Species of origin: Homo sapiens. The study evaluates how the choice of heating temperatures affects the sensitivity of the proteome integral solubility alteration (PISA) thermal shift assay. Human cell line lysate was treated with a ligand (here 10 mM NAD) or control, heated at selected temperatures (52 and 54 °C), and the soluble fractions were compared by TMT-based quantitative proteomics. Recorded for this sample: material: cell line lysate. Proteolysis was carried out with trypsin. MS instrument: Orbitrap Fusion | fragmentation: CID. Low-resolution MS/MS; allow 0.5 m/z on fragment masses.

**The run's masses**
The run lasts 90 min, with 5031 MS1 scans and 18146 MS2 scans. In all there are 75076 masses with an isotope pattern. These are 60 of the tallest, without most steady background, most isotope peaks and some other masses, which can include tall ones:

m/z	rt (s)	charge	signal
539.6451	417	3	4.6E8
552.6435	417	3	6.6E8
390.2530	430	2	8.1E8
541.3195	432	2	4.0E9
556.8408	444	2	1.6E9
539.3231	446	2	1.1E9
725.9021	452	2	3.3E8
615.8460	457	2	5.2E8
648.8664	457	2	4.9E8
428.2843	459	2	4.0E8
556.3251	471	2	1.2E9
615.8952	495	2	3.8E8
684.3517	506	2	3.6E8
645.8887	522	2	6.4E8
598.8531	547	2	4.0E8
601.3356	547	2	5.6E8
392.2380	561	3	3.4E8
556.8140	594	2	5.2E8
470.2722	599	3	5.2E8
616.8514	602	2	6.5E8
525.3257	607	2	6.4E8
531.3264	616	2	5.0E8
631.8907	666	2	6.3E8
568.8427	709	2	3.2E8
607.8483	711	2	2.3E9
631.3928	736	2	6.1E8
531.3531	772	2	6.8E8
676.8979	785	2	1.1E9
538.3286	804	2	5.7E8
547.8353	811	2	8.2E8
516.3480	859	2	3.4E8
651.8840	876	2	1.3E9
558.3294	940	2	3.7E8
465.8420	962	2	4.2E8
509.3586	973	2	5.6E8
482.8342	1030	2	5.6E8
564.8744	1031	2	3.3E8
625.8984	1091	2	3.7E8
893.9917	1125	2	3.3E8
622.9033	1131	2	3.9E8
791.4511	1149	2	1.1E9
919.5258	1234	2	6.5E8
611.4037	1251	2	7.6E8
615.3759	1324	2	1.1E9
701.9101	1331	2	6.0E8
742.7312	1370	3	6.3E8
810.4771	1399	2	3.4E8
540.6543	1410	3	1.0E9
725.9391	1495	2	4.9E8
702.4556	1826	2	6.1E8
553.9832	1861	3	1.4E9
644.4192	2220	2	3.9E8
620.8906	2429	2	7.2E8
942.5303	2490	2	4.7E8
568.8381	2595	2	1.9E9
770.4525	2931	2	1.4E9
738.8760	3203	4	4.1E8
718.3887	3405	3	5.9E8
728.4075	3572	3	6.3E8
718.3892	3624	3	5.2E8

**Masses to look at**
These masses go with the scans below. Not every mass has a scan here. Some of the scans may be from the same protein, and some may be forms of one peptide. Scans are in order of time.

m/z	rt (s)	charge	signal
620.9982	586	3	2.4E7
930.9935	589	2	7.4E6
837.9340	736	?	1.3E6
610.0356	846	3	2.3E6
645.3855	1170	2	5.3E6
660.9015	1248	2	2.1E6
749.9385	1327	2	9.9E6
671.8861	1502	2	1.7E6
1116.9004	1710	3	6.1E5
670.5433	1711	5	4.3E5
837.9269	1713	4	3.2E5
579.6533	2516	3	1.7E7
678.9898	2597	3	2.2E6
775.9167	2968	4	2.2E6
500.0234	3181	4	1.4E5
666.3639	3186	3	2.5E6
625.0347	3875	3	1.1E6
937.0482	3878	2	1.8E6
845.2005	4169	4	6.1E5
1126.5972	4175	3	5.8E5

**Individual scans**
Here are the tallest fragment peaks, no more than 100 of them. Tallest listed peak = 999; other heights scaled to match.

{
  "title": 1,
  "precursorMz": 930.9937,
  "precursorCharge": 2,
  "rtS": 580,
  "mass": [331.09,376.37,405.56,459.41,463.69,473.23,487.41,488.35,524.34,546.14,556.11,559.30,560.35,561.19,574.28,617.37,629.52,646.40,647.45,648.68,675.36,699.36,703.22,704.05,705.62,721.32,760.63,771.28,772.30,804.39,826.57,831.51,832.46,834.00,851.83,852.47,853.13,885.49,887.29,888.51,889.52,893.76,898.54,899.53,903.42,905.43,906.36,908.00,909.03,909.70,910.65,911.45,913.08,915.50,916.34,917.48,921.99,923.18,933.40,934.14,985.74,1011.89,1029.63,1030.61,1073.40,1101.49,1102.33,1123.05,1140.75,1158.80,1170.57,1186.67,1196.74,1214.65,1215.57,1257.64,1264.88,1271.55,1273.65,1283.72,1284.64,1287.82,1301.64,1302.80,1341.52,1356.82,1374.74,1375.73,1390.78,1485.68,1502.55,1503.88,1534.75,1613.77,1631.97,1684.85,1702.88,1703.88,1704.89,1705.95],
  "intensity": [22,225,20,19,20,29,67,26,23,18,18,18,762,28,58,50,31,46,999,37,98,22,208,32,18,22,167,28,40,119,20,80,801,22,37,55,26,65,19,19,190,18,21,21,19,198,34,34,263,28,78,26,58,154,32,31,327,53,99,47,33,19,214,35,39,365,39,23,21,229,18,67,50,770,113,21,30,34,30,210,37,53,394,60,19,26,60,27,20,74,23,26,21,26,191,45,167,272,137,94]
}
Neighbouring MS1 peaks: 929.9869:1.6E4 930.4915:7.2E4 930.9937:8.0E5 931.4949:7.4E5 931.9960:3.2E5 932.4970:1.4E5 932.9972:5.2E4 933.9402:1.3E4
Interpreted peaks:
m/z 376.37: y1
m/z 487.41: b2
m/z 488.35: b2 13C
m/z 560.35: y3
m/z 561.19: y3 13C
m/z 574.28: b3
m/z 629.52: y4-18
m/z 647.45: y4
m/z 675.36: a4
m/z 703.22: b4
m/z 704.05: b4 13C
m/z 760.63: y5
m/z 804.39: a5
m/z 831.51: y6
m/z 832.46: b5
m/z 905.43: a6
m/z 910.65: y7-18
m/z 911.45: y7-18 13C
m/z 915.50: b6-18
m/z 916.34: b6-18 13C
m/z 921.99: parent-18^2+
m/z 933.40: b6
m/z 1029.63: y8
m/z 1101.49: b8
m/z 1102.33: b8 13C
m/z 1140.75: y9-18
m/z 1158.80: y9
m/z 1186.67: a9
m/z 1196.74: b9-18
m/z 1214.65: b9
m/z 1215.57: b9 13C
m/z 1273.65: a10
m/z 1283.72: b10-18
m/z 1284.64: b10-18 13C
m/z 1287.82: y10
m/z 1301.64: b10
m/z 1302.80: b10 13C
m/z 1356.82: y11-18
m/z 1374.74: y11
m/z 1375.73: y11 13C
m/z 1485.68: b12
m/z 1534.75: y12
Putative peptide: [TMT6plex]-PC[Carbamidomethyl]SEETPAISPSK[TMT6plex], probability 0.99
From: Isoform 2 of Deoxyuridine 5'-triphosphate nucleotidohydrolase, mitochondrial (DUT, P33316-2)

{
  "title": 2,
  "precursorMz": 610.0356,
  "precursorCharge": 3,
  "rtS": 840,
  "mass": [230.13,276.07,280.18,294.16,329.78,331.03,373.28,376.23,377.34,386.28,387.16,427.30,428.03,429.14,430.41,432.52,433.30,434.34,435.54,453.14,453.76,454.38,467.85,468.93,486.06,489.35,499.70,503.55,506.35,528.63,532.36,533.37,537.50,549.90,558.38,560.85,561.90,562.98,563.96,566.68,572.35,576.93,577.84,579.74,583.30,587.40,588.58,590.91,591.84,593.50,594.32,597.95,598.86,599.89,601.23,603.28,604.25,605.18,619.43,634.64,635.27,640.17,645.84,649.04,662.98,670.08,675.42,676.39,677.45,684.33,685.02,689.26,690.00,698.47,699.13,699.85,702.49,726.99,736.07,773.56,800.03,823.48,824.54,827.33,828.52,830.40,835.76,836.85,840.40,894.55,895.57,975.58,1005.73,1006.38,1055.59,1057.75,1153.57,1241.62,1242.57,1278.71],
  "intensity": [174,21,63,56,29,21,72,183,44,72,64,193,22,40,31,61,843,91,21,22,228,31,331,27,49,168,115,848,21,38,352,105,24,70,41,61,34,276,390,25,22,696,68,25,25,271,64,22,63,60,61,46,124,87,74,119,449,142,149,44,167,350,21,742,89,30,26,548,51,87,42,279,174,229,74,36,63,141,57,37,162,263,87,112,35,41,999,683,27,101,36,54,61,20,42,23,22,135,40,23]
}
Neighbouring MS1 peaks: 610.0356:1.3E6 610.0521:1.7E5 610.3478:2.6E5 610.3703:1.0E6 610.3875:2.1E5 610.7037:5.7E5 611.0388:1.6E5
Interpreted peaks:
m/z 376.23: y1
m/z 377.34: y1 13C
m/z 386.28: b3^2+
m/z 433.30: y2
m/z 434.34: y2 13C
m/z 467.85: b4^2+
m/z 503.55: b5^2+
m/z 532.36: y3
m/z 533.37: y3 13C
m/z 563.96: y9-18^2+
m/z 576.93: b6^2+
m/z 587.40: b1
m/z 588.58: b1 13C
m/z 604.25: parent-18^3+
m/z 619.43: y4
m/z 649.04: b8^2+
m/z 676.39: y5
m/z 677.45: y5 13C
m/z 684.33: b2
m/z 698.47: b9^2+
m/z 726.99: b10^2+
m/z 823.48: y6
m/z 824.54: y6 13C
m/z 894.55: y7
m/z 895.57: y7 13C
m/z 1005.73: b5
m/z 1241.62: y10
m/z 1242.57: y10 13C
m/z 1278.71: b8-18
Putative peptide: [TMT6plex]-K[TMT6plex]PSYAFGSVGK[TMT6plex], probability 0.99
From: Peptidyl-prolyl cis-trans isomerase FKBP4 (FKBP4, Q02790)

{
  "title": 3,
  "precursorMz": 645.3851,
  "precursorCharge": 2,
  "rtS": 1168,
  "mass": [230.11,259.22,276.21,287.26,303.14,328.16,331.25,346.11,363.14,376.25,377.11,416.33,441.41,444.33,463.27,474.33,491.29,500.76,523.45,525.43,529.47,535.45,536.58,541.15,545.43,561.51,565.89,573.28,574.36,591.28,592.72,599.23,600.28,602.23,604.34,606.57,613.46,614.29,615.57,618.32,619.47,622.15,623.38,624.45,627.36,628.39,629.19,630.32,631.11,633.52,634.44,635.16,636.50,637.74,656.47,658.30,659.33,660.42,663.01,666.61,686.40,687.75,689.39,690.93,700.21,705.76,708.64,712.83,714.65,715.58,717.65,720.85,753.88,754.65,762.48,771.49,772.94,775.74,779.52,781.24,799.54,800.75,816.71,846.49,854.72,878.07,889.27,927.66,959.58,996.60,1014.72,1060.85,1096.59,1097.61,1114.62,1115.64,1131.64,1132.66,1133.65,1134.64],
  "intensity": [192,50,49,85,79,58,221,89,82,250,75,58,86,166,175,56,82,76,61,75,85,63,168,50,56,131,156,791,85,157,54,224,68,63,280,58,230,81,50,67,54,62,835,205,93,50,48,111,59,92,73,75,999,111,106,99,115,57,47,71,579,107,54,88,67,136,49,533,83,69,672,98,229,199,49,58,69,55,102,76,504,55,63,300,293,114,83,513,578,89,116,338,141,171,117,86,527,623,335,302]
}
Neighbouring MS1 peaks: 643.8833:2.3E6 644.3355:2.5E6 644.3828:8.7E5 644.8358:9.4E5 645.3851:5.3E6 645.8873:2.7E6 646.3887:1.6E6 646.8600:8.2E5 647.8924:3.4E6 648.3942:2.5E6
Interpreted peaks:
m/z 259.22: y2-17
m/z 276.21: y2
m/z 331.25: b1
m/z 363.14: y3
m/z 416.33: a2
m/z 444.33: b2
m/z 474.33: y4-17
m/z 491.29: y4
m/z 545.43: a3
m/z 573.28: b3
m/z 574.36: b3 13C
m/z 604.34: y5
m/z 636.50: parent-18^2+
m/z 686.40: b4
m/z 799.54: b5
m/z 846.49: y7
m/z 927.66: b6
m/z 959.58: y8
m/z 996.60: b7-18
m/z 1014.72: b7
m/z 1097.61: b8-18
Putative peptide: [TMT6plex]-TLELLQSTR, probability 0.99
From: Transcription elongation factor A protein 1 (TCEA1, P23193)

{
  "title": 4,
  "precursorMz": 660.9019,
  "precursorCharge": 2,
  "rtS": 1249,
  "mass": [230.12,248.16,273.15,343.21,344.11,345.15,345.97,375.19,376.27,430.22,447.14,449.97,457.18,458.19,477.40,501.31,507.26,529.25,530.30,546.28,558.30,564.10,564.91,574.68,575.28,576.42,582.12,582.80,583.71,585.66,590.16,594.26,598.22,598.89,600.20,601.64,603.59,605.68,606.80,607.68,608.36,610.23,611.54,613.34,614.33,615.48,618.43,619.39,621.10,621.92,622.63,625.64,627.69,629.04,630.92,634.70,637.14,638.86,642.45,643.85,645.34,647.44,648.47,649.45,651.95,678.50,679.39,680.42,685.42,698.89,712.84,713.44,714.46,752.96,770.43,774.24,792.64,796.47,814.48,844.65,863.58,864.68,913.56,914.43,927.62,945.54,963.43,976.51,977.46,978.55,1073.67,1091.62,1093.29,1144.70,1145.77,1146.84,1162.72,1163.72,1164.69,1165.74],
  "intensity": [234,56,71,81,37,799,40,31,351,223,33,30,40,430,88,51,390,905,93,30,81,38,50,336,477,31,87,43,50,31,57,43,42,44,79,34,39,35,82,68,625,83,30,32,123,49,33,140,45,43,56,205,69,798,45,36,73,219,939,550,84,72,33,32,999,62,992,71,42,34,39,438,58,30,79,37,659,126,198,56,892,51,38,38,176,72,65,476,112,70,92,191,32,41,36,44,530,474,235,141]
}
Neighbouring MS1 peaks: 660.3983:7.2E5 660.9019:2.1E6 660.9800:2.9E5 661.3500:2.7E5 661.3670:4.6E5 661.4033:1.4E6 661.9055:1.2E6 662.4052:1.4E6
Interpreted peaks:
m/z 345.15: b1
m/z 376.27: y1
m/z 430.22: a2
m/z 458.19: b2
m/z 501.31: a3
m/z 507.26: y2
m/z 529.25: b3
m/z 530.30: b3 13C
m/z 608.36: y3
m/z 642.45: b4
m/z 651.95: parent-18^2+
m/z 679.39: y4
m/z 680.42: y4 13C
m/z 685.42: a5
m/z 713.44: b5
m/z 714.46: b5 13C
m/z 792.64: y5
m/z 796.47: b6-18
m/z 814.48: b6
m/z 863.58: y6
m/z 864.68: y6 13C
m/z 945.54: b7
m/z 976.51: y7
m/z 977.46: y7 13C
Putative peptide: [TMT6plex]-DIAIATMK[TMT6plex], probability 0.99
From: Peptidyl-prolyl cis-trans isomerase FKBP4 (FKBP4, Q02790)

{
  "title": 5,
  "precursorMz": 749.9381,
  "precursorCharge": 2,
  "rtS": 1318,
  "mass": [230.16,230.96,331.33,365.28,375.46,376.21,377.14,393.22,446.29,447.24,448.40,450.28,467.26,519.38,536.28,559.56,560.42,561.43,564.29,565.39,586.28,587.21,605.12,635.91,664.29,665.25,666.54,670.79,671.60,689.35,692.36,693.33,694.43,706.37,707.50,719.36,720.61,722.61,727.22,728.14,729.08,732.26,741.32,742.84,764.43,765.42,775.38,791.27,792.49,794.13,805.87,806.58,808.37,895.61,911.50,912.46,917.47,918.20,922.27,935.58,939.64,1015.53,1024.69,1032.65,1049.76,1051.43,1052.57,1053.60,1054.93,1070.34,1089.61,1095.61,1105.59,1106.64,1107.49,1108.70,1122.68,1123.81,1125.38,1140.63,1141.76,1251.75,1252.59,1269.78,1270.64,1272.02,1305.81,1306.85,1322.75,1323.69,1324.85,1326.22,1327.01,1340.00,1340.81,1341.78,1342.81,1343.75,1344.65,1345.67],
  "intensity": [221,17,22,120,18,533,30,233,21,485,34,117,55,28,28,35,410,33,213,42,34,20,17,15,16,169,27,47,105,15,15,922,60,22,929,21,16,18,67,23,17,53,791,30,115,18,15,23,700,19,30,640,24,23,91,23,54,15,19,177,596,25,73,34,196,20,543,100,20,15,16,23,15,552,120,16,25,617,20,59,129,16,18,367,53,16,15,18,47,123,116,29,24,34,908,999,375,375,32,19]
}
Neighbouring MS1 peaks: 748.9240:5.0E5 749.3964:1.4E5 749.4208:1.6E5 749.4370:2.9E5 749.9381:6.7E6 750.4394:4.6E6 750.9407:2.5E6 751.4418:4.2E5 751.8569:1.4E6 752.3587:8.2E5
Interpreted peaks:
m/z 365.28: a1
m/z 376.21: y1
m/z 377.14: y1 13C
m/z 393.22: b1
m/z 447.24: y2
m/z 448.40: y2 13C
m/z 450.28: b2
m/z 536.28: a3
m/z 560.42: y3
m/z 561.43: y3 13C
m/z 564.29: b3
m/z 565.39: b3 13C
m/z 665.25: a4
m/z 693.33: b4
m/z 694.43: b4 13C
m/z 707.50: y4
m/z 741.32: parent-18^2+
m/z 764.43: a5
m/z 792.49: b5
m/z 806.58: y5
m/z 911.50: a6
m/z 935.58: y6
m/z 1032.65: y7-17
m/z 1049.76: y7
m/z 1052.57: b7
m/z 1053.60: b7 13C
m/z 1095.61: a8
m/z 1106.64: y8
m/z 1107.49: y8 13C
Putative peptide: [TMT6plex]-YGNEVFLAK[TMT6plex], probability 0.99
From: T-complex protein 1 subunit theta (CCT8, P50990)

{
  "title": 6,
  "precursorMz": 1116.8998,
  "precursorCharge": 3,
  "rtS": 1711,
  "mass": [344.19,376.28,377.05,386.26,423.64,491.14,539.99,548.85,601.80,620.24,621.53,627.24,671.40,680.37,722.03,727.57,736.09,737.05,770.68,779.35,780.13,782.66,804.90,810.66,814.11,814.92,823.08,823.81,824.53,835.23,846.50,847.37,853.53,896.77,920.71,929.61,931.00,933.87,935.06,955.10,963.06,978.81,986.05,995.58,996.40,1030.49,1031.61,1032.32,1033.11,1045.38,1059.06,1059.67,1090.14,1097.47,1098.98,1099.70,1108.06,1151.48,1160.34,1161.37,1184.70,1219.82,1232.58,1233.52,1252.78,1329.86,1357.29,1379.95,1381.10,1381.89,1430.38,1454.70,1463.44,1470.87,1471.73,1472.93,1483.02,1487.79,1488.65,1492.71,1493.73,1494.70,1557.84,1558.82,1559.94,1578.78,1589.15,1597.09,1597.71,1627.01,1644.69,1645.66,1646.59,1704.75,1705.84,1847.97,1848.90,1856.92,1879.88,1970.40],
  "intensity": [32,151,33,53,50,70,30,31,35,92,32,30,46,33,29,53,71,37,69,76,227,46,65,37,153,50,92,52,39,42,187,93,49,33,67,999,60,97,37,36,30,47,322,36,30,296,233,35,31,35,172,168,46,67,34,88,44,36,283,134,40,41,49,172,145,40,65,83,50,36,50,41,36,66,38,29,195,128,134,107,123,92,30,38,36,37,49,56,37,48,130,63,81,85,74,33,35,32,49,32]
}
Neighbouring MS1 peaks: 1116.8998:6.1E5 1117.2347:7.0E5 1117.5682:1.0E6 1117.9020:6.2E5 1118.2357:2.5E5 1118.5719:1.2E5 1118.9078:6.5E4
Interpreted peaks:
m/z 376.28: y1
m/z 386.26: b1
m/z 491.14: y2
m/z 548.85: b8^2+
m/z 620.24: y3
m/z 779.35: b13^2+
m/z 814.11: b14-18^2+
m/z 823.08: b14^2+
m/z 846.50: y5
m/z 847.37: y5 13C
m/z 995.58: b7
m/z 1030.49: y7
m/z 1031.61: y7 13C
m/z 1059.06: b18^2+
m/z 1160.34: b20^2+
m/z 1232.58: y9
m/z 1470.87: b12
m/z 1471.73: b12 13C
m/z 1492.71: y11
m/z 1493.73: y11 13C
m/z 1557.84: b13
m/z 1644.69: b14
m/z 1645.66: b14 13C
m/z 1704.75: y13
m/z 1705.84: y13 13C
m/z 1856.92: b16
Putative peptide: [TMT6plex]-RPPSQSLTSSSLSSPDIFDSPSPEEDK[TMT6plex], probability 0.99
From: SH3 domain-containing kinase-binding protein 1 (SH3KBP1, Q96B97)

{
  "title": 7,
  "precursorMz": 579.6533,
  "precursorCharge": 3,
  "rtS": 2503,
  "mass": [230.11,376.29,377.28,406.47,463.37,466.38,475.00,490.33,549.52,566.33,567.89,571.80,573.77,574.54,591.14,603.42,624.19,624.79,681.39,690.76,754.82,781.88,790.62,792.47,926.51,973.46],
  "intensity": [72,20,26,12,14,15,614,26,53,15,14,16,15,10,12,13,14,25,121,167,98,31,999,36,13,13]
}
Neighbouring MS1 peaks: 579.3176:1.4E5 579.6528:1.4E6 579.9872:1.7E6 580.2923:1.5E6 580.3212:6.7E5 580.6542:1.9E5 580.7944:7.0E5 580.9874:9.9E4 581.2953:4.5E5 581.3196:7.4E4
Interpreted peaks:
m/z 376.29: y1
m/z 377.28: b1
m/z 490.33: b2
m/z 603.42: b3
m/z 624.79: y8^2+
m/z 926.51: y5
Putative peptide: [TMT6plex]-FLLADNLYC[Carbamidomethyl]K[TMT6plex] with a sodium ion in place of a proton (+21.982 Da); the site is not settled, probability 0.40
From: Prefoldin subunit 3 (VBP1, P61758), if the peptide is right

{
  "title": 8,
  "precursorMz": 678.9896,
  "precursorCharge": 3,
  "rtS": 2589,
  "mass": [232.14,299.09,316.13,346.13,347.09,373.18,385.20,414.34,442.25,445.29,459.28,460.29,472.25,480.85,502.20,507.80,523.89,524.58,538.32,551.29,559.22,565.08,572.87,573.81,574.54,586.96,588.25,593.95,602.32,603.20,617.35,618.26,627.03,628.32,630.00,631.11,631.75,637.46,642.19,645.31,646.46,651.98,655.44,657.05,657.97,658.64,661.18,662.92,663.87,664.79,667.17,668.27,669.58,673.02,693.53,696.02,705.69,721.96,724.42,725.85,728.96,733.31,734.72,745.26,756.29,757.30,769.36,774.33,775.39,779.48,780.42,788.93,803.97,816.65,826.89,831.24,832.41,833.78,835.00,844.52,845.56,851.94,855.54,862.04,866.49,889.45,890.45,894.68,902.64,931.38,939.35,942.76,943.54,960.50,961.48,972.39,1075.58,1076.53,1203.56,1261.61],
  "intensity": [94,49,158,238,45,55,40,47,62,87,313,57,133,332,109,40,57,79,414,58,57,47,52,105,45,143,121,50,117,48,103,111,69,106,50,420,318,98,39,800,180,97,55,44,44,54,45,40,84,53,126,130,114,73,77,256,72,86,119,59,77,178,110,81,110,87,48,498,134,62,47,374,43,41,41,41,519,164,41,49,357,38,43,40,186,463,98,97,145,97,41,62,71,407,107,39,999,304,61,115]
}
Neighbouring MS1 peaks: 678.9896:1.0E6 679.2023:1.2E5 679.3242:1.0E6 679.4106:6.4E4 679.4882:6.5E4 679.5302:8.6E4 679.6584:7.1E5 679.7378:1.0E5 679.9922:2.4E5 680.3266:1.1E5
Interpreted peaks:
m/z 232.14: y2
m/z 346.13: y3
m/z 442.25: y4-17
m/z 459.28: y4
m/z 460.29: y4 13C
m/z 480.85: y8^2+
m/z 538.32: b7^2+
m/z 573.81: y9^2+
m/z 588.25: y5
m/z 602.32: y10^2+
m/z 618.26: b3
m/z 628.32: y6-17
m/z 631.11: b8^2+
m/z 645.31: y6
m/z 646.46: y6 13C
m/z 651.98: y11^2+
m/z 696.02: b9^2+
m/z 724.42: b10^2+
m/z 733.31: b4
m/z 774.33: y7
m/z 775.39: y7 13C
m/z 788.93: b11^2+
m/z 832.41: b5
m/z 845.56: b12^2+
m/z 889.45: b6
m/z 890.45: b6 13C
m/z 902.64: b13^2+
m/z 931.38: b14^2+
m/z 960.50: y8
m/z 961.48: y8 13C
m/z 1075.58: b7
m/z 1076.53: b7 13C
m/z 1203.56: y10
m/z 1261.61: b8
Putative peptide: [TMT6plex]-DC[Carbamidomethyl]IDVGWWEGELNGR, probability 0.99
From: SH3 domain-containing kinase-binding protein 1 (SH3KBP1, Q96B97)

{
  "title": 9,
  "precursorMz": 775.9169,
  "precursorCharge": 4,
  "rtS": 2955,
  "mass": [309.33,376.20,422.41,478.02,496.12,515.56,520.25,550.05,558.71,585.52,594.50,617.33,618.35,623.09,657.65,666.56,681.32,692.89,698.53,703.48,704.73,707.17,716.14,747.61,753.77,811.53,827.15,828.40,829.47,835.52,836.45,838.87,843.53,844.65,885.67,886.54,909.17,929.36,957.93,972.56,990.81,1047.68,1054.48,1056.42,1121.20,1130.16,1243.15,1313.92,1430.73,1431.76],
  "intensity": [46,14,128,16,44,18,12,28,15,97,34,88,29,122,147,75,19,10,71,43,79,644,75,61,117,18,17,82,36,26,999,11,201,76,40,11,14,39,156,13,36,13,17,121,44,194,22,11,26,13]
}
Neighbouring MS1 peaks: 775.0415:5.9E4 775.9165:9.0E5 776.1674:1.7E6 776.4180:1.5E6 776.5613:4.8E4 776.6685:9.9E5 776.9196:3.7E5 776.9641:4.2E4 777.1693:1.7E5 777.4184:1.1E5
Interpreted peaks:
m/z 309.33: y4^2+
m/z 422.41: y6^2+
m/z 496.12: y7^2+
m/z 594.50: b11^2+
m/z 617.33: y4
m/z 618.35: y4 13C
m/z 623.09: b12^2+
m/z 657.65: b13-18^2+
m/z 703.48: b5
m/z 707.17: b14-18^2+
m/z 716.14: b14^2+
m/z 836.45: y13^2+
m/z 843.53: y6
m/z 844.65: y6 13C
m/z 885.67: y14^2+
m/z 929.36: y15^2+
m/z 957.93: y16^2+
m/z 1056.42: b20^2+ or y19-18^2+
m/z 1430.73: b14
m/z 1431.76: b14 13C
Putative peptide: [TMT6plex]-VVGSMPTAGSAGSVPENLNLFPEPGSK[TMT6plex], probability 0.90
From: Stromal membrane-associated protein 2 (SMAP2, Q8WU79)

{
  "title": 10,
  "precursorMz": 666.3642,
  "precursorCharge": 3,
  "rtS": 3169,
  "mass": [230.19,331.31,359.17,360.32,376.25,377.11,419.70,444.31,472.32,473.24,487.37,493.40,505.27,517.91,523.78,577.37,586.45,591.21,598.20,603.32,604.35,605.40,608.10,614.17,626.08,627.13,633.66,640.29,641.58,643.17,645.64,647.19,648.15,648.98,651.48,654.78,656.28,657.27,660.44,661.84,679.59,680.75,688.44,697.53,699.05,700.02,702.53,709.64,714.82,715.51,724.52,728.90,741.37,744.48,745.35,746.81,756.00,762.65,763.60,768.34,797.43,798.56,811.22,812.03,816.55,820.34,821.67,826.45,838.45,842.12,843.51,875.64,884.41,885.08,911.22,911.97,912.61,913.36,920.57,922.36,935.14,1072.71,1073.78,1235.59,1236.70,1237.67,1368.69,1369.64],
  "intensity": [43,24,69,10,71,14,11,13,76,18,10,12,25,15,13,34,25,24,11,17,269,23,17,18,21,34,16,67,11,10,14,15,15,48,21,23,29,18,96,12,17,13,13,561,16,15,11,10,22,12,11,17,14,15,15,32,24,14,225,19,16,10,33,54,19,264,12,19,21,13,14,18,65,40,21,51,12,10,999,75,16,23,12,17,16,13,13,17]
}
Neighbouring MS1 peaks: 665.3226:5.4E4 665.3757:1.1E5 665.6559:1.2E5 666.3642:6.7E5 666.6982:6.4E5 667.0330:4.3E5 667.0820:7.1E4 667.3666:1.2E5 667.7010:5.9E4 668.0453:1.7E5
Interpreted peaks:
m/z 331.31: a1
m/z 376.25: y1
m/z 377.11: y1 13C
m/z 472.32: b2
m/z 473.24: b2 13C
m/z 505.27: y2
m/z 577.37: y8-18^2+
m/z 604.35: y3
m/z 605.40: y3 13C
m/z 640.29: b4
m/z 660.44: parent-18^3+
m/z 697.53: b10^2+
m/z 714.82: y10^2+
m/z 746.81: b11^2+
m/z 763.60: y11^2+
m/z 820.34: y12^2+ or y5-18
m/z 838.45: y5
Putative peptide: [TMT6plex]-ELPAWVSFPDVEK[TMT6plex] plus a sodium ion in place of a proton (+21.982 Da), site not determined, probability 0.90
From: Extended synaptotagmin-1 (ESYT1, Q9BSJ8)

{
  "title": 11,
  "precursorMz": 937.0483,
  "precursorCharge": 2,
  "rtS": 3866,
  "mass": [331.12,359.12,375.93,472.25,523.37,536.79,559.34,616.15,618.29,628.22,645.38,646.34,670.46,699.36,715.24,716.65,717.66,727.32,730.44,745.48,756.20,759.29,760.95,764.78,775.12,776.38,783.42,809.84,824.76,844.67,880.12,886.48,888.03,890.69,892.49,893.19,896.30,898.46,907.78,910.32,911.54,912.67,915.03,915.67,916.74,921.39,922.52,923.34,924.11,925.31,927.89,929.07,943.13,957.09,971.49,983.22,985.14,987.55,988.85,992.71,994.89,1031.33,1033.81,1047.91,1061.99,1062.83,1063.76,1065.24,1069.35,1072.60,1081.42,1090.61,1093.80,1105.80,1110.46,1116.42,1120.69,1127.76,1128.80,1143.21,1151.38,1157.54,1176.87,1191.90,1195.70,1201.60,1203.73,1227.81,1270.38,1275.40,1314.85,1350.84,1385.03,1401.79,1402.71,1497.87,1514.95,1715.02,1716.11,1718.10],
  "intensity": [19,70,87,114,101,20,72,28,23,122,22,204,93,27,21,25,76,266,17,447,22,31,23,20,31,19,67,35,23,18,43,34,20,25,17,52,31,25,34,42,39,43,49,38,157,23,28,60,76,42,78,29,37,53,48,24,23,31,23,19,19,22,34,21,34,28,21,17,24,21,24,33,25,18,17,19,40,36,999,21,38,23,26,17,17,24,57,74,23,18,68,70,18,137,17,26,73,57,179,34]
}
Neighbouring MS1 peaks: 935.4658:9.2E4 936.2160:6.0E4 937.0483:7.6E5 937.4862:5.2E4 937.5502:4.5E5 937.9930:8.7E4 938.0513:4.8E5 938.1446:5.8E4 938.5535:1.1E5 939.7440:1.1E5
Interpreted peaks:
m/z 472.25: b2
m/z 523.37: y2
m/z 559.34: b3
m/z 646.34: b4
m/z 670.46: y3
m/z 727.32: b5-18
m/z 745.48: b5
m/z 783.42: y4
m/z 912.67: y5-18
m/z 1072.60: b8-18
m/z 1090.61: b8
m/z 1128.80: y7
m/z 1203.73: b9
m/z 1227.81: y8
m/z 1314.85: y9
m/z 1350.84: b10
m/z 1401.79: y10
m/z 1402.71: y10 13C
m/z 1514.95: y11
Putative peptide: [TMT6plex]-EISSVPTFLFFK[TMT6plex], probability 0.99
From: Glutaredoxin-3 (GLRX3, O76003)

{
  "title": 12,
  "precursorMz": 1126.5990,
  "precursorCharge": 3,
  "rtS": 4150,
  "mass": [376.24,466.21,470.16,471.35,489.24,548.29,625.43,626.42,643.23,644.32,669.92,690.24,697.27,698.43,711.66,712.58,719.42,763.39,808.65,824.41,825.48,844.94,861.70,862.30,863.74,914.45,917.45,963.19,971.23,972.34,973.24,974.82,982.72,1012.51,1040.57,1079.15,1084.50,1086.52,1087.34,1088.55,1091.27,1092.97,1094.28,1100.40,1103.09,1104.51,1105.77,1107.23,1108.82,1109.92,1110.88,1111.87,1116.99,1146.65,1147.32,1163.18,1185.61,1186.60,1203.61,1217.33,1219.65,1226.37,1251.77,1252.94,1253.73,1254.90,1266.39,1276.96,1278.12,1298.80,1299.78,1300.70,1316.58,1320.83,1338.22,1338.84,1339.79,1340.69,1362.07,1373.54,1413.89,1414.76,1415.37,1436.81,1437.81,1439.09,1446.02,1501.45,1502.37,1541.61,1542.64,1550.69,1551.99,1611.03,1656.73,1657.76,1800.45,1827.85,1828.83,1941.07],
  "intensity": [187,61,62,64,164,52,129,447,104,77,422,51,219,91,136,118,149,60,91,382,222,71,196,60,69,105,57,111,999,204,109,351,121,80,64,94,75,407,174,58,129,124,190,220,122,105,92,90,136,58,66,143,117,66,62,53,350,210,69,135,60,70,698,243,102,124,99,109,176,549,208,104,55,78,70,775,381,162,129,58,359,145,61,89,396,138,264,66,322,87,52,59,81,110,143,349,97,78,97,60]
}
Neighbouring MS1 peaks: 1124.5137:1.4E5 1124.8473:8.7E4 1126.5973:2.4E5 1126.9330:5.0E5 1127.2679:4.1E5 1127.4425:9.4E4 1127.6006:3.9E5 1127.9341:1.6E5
Interpreted peaks:
m/z 376.24: y1
m/z 471.35: y2-18
m/z 489.24: y2
m/z 548.29: b3
m/z 626.42: y3
m/z 669.92: y10^2+
m/z 719.42: y11^2+
m/z 824.41: b5
m/z 825.48: y5
m/z 861.70: y14^2+
m/z 914.45: b14^2+
m/z 971.23: b15^2+
m/z 1040.57: y17^2+
m/z 1086.52: b7
m/z 1087.34: b7 13C
m/z 1146.65: y19^2+
m/z 1185.61: b8
m/z 1186.60: b8 13C
m/z 1251.77: y9
m/z 1252.94: y9 13C
m/z 1278.12: y21^2+
m/z 1298.80: b9
m/z 1299.78: b9 13C
m/z 1320.83: y10-18
m/z 1338.84: y10
m/z 1339.79: y10 13C
m/z 1413.89: b10
m/z 1414.76: b10 13C
m/z 1437.81: y11
m/z 1656.73: b12
m/z 1827.85: b14
m/z 1828.83: b14 13C
m/z 1941.07: b15
Putative peptide: [TMT6plex]-GNFYIFDVLDQDGNIVSPSEIQAHLK[TMT6plex], probability 0.99
From: Carnitine O-palmitoyltransferase 2, mitochondrial (CPT2, P23786)

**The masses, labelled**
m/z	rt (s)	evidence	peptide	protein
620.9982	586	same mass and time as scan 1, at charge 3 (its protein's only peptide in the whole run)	[TMT6plex]-PC[Carbamidomethyl]SEETPAISPSK[TMT6plex]	DUT (rests on one peptide)
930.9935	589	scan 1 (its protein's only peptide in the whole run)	[TMT6plex]-PC[Carbamidomethyl]SEETPAISPSK[TMT6plex]	DUT (rests on one peptide)
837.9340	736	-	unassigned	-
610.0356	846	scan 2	[TMT6plex]-K[TMT6plex]PSYAFGSVGK[TMT6plex]	FKBP4
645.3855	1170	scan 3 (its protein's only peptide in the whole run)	[TMT6plex]-TLELLQSTR	TCEA1 (rests on one peptide)
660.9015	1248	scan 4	[TMT6plex]-DIAIATMK[TMT6plex]	FKBP4
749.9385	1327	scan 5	[TMT6plex]-YGNEVFLAK[TMT6plex]	CCT8
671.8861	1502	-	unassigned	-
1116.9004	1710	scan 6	[TMT6plex]-RPPSQSLTSSSLSSPDIFDSPSPEEDK[TMT6plex]	SH3KBP1
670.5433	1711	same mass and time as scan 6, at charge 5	[TMT6plex]-RPPSQSLTSSSLSSPDIFDSPSPEEDK[TMT6plex]	SH3KBP1
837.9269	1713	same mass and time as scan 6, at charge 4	[TMT6plex]-RPPSQSLTSSSLSSPDIFDSPSPEEDK[TMT6plex]	SH3KBP1
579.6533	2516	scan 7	[TMT6plex]-FLLADNLYC[Carbamidomethyl]K[TMT6plex] plus a sodium ion in place of a proton (+21.982 Da), site not determined (only a guess)	VBP1, if the peptide is right
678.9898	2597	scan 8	[TMT6plex]-DC[Carbamidomethyl]IDVGWWEGELNGR	SH3KBP1
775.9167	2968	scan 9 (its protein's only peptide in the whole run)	[TMT6plex]-VVGSMPTAGSAGSVPENLNLFPEPGSK[TMT6plex]	SMAP2 (rests on one peptide)
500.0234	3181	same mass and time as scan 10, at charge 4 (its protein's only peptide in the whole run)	[TMT6plex]-ELPAWVSFPDVEK[TMT6plex] + a sodium ion in place of a proton (+21.982 Da) (site open)	ESYT1 (rests on one peptide)
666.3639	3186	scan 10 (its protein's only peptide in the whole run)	[TMT6plex]-ELPAWVSFPDVEK[TMT6plex] and a sodium ion in place of a proton (+21.982 Da), position not fixed by the fragments	ESYT1 (rests on one peptide)
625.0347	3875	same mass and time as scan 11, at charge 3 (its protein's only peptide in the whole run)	[TMT6plex]-EISSVPTFLFFK[TMT6plex]	GLRX3 (rests on one peptide)
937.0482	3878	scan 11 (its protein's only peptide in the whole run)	[TMT6plex]-EISSVPTFLFFK[TMT6plex]	GLRX3 (rests on one peptide)
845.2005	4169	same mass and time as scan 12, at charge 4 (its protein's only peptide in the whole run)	[TMT6plex]-GNFYIFDVLDQDGNIVSPSEIQAHLK[TMT6plex]	CPT2 (rests on one peptide)
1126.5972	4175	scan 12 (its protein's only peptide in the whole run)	[TMT6plex]-GNFYIFDVLDQDGNIVSPSEIQAHLK[TMT6plex]	CPT2 (rests on one peptide)

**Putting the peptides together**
- Scans 2 and 4: 2 peptides of Peptidyl-prolyl cis-trans isomerase FKBP4 (FKBP4, Q02790). These scans cover residues 91-98 and 222-232 of its 459 residues.
- Scans 6 and 8: 2 peptides of SH3 domain-containing kinase-binding protein 1 (SH3KBP1, Q96B97). These scans cover residues 300-314 and 490-516 of its 665 residues.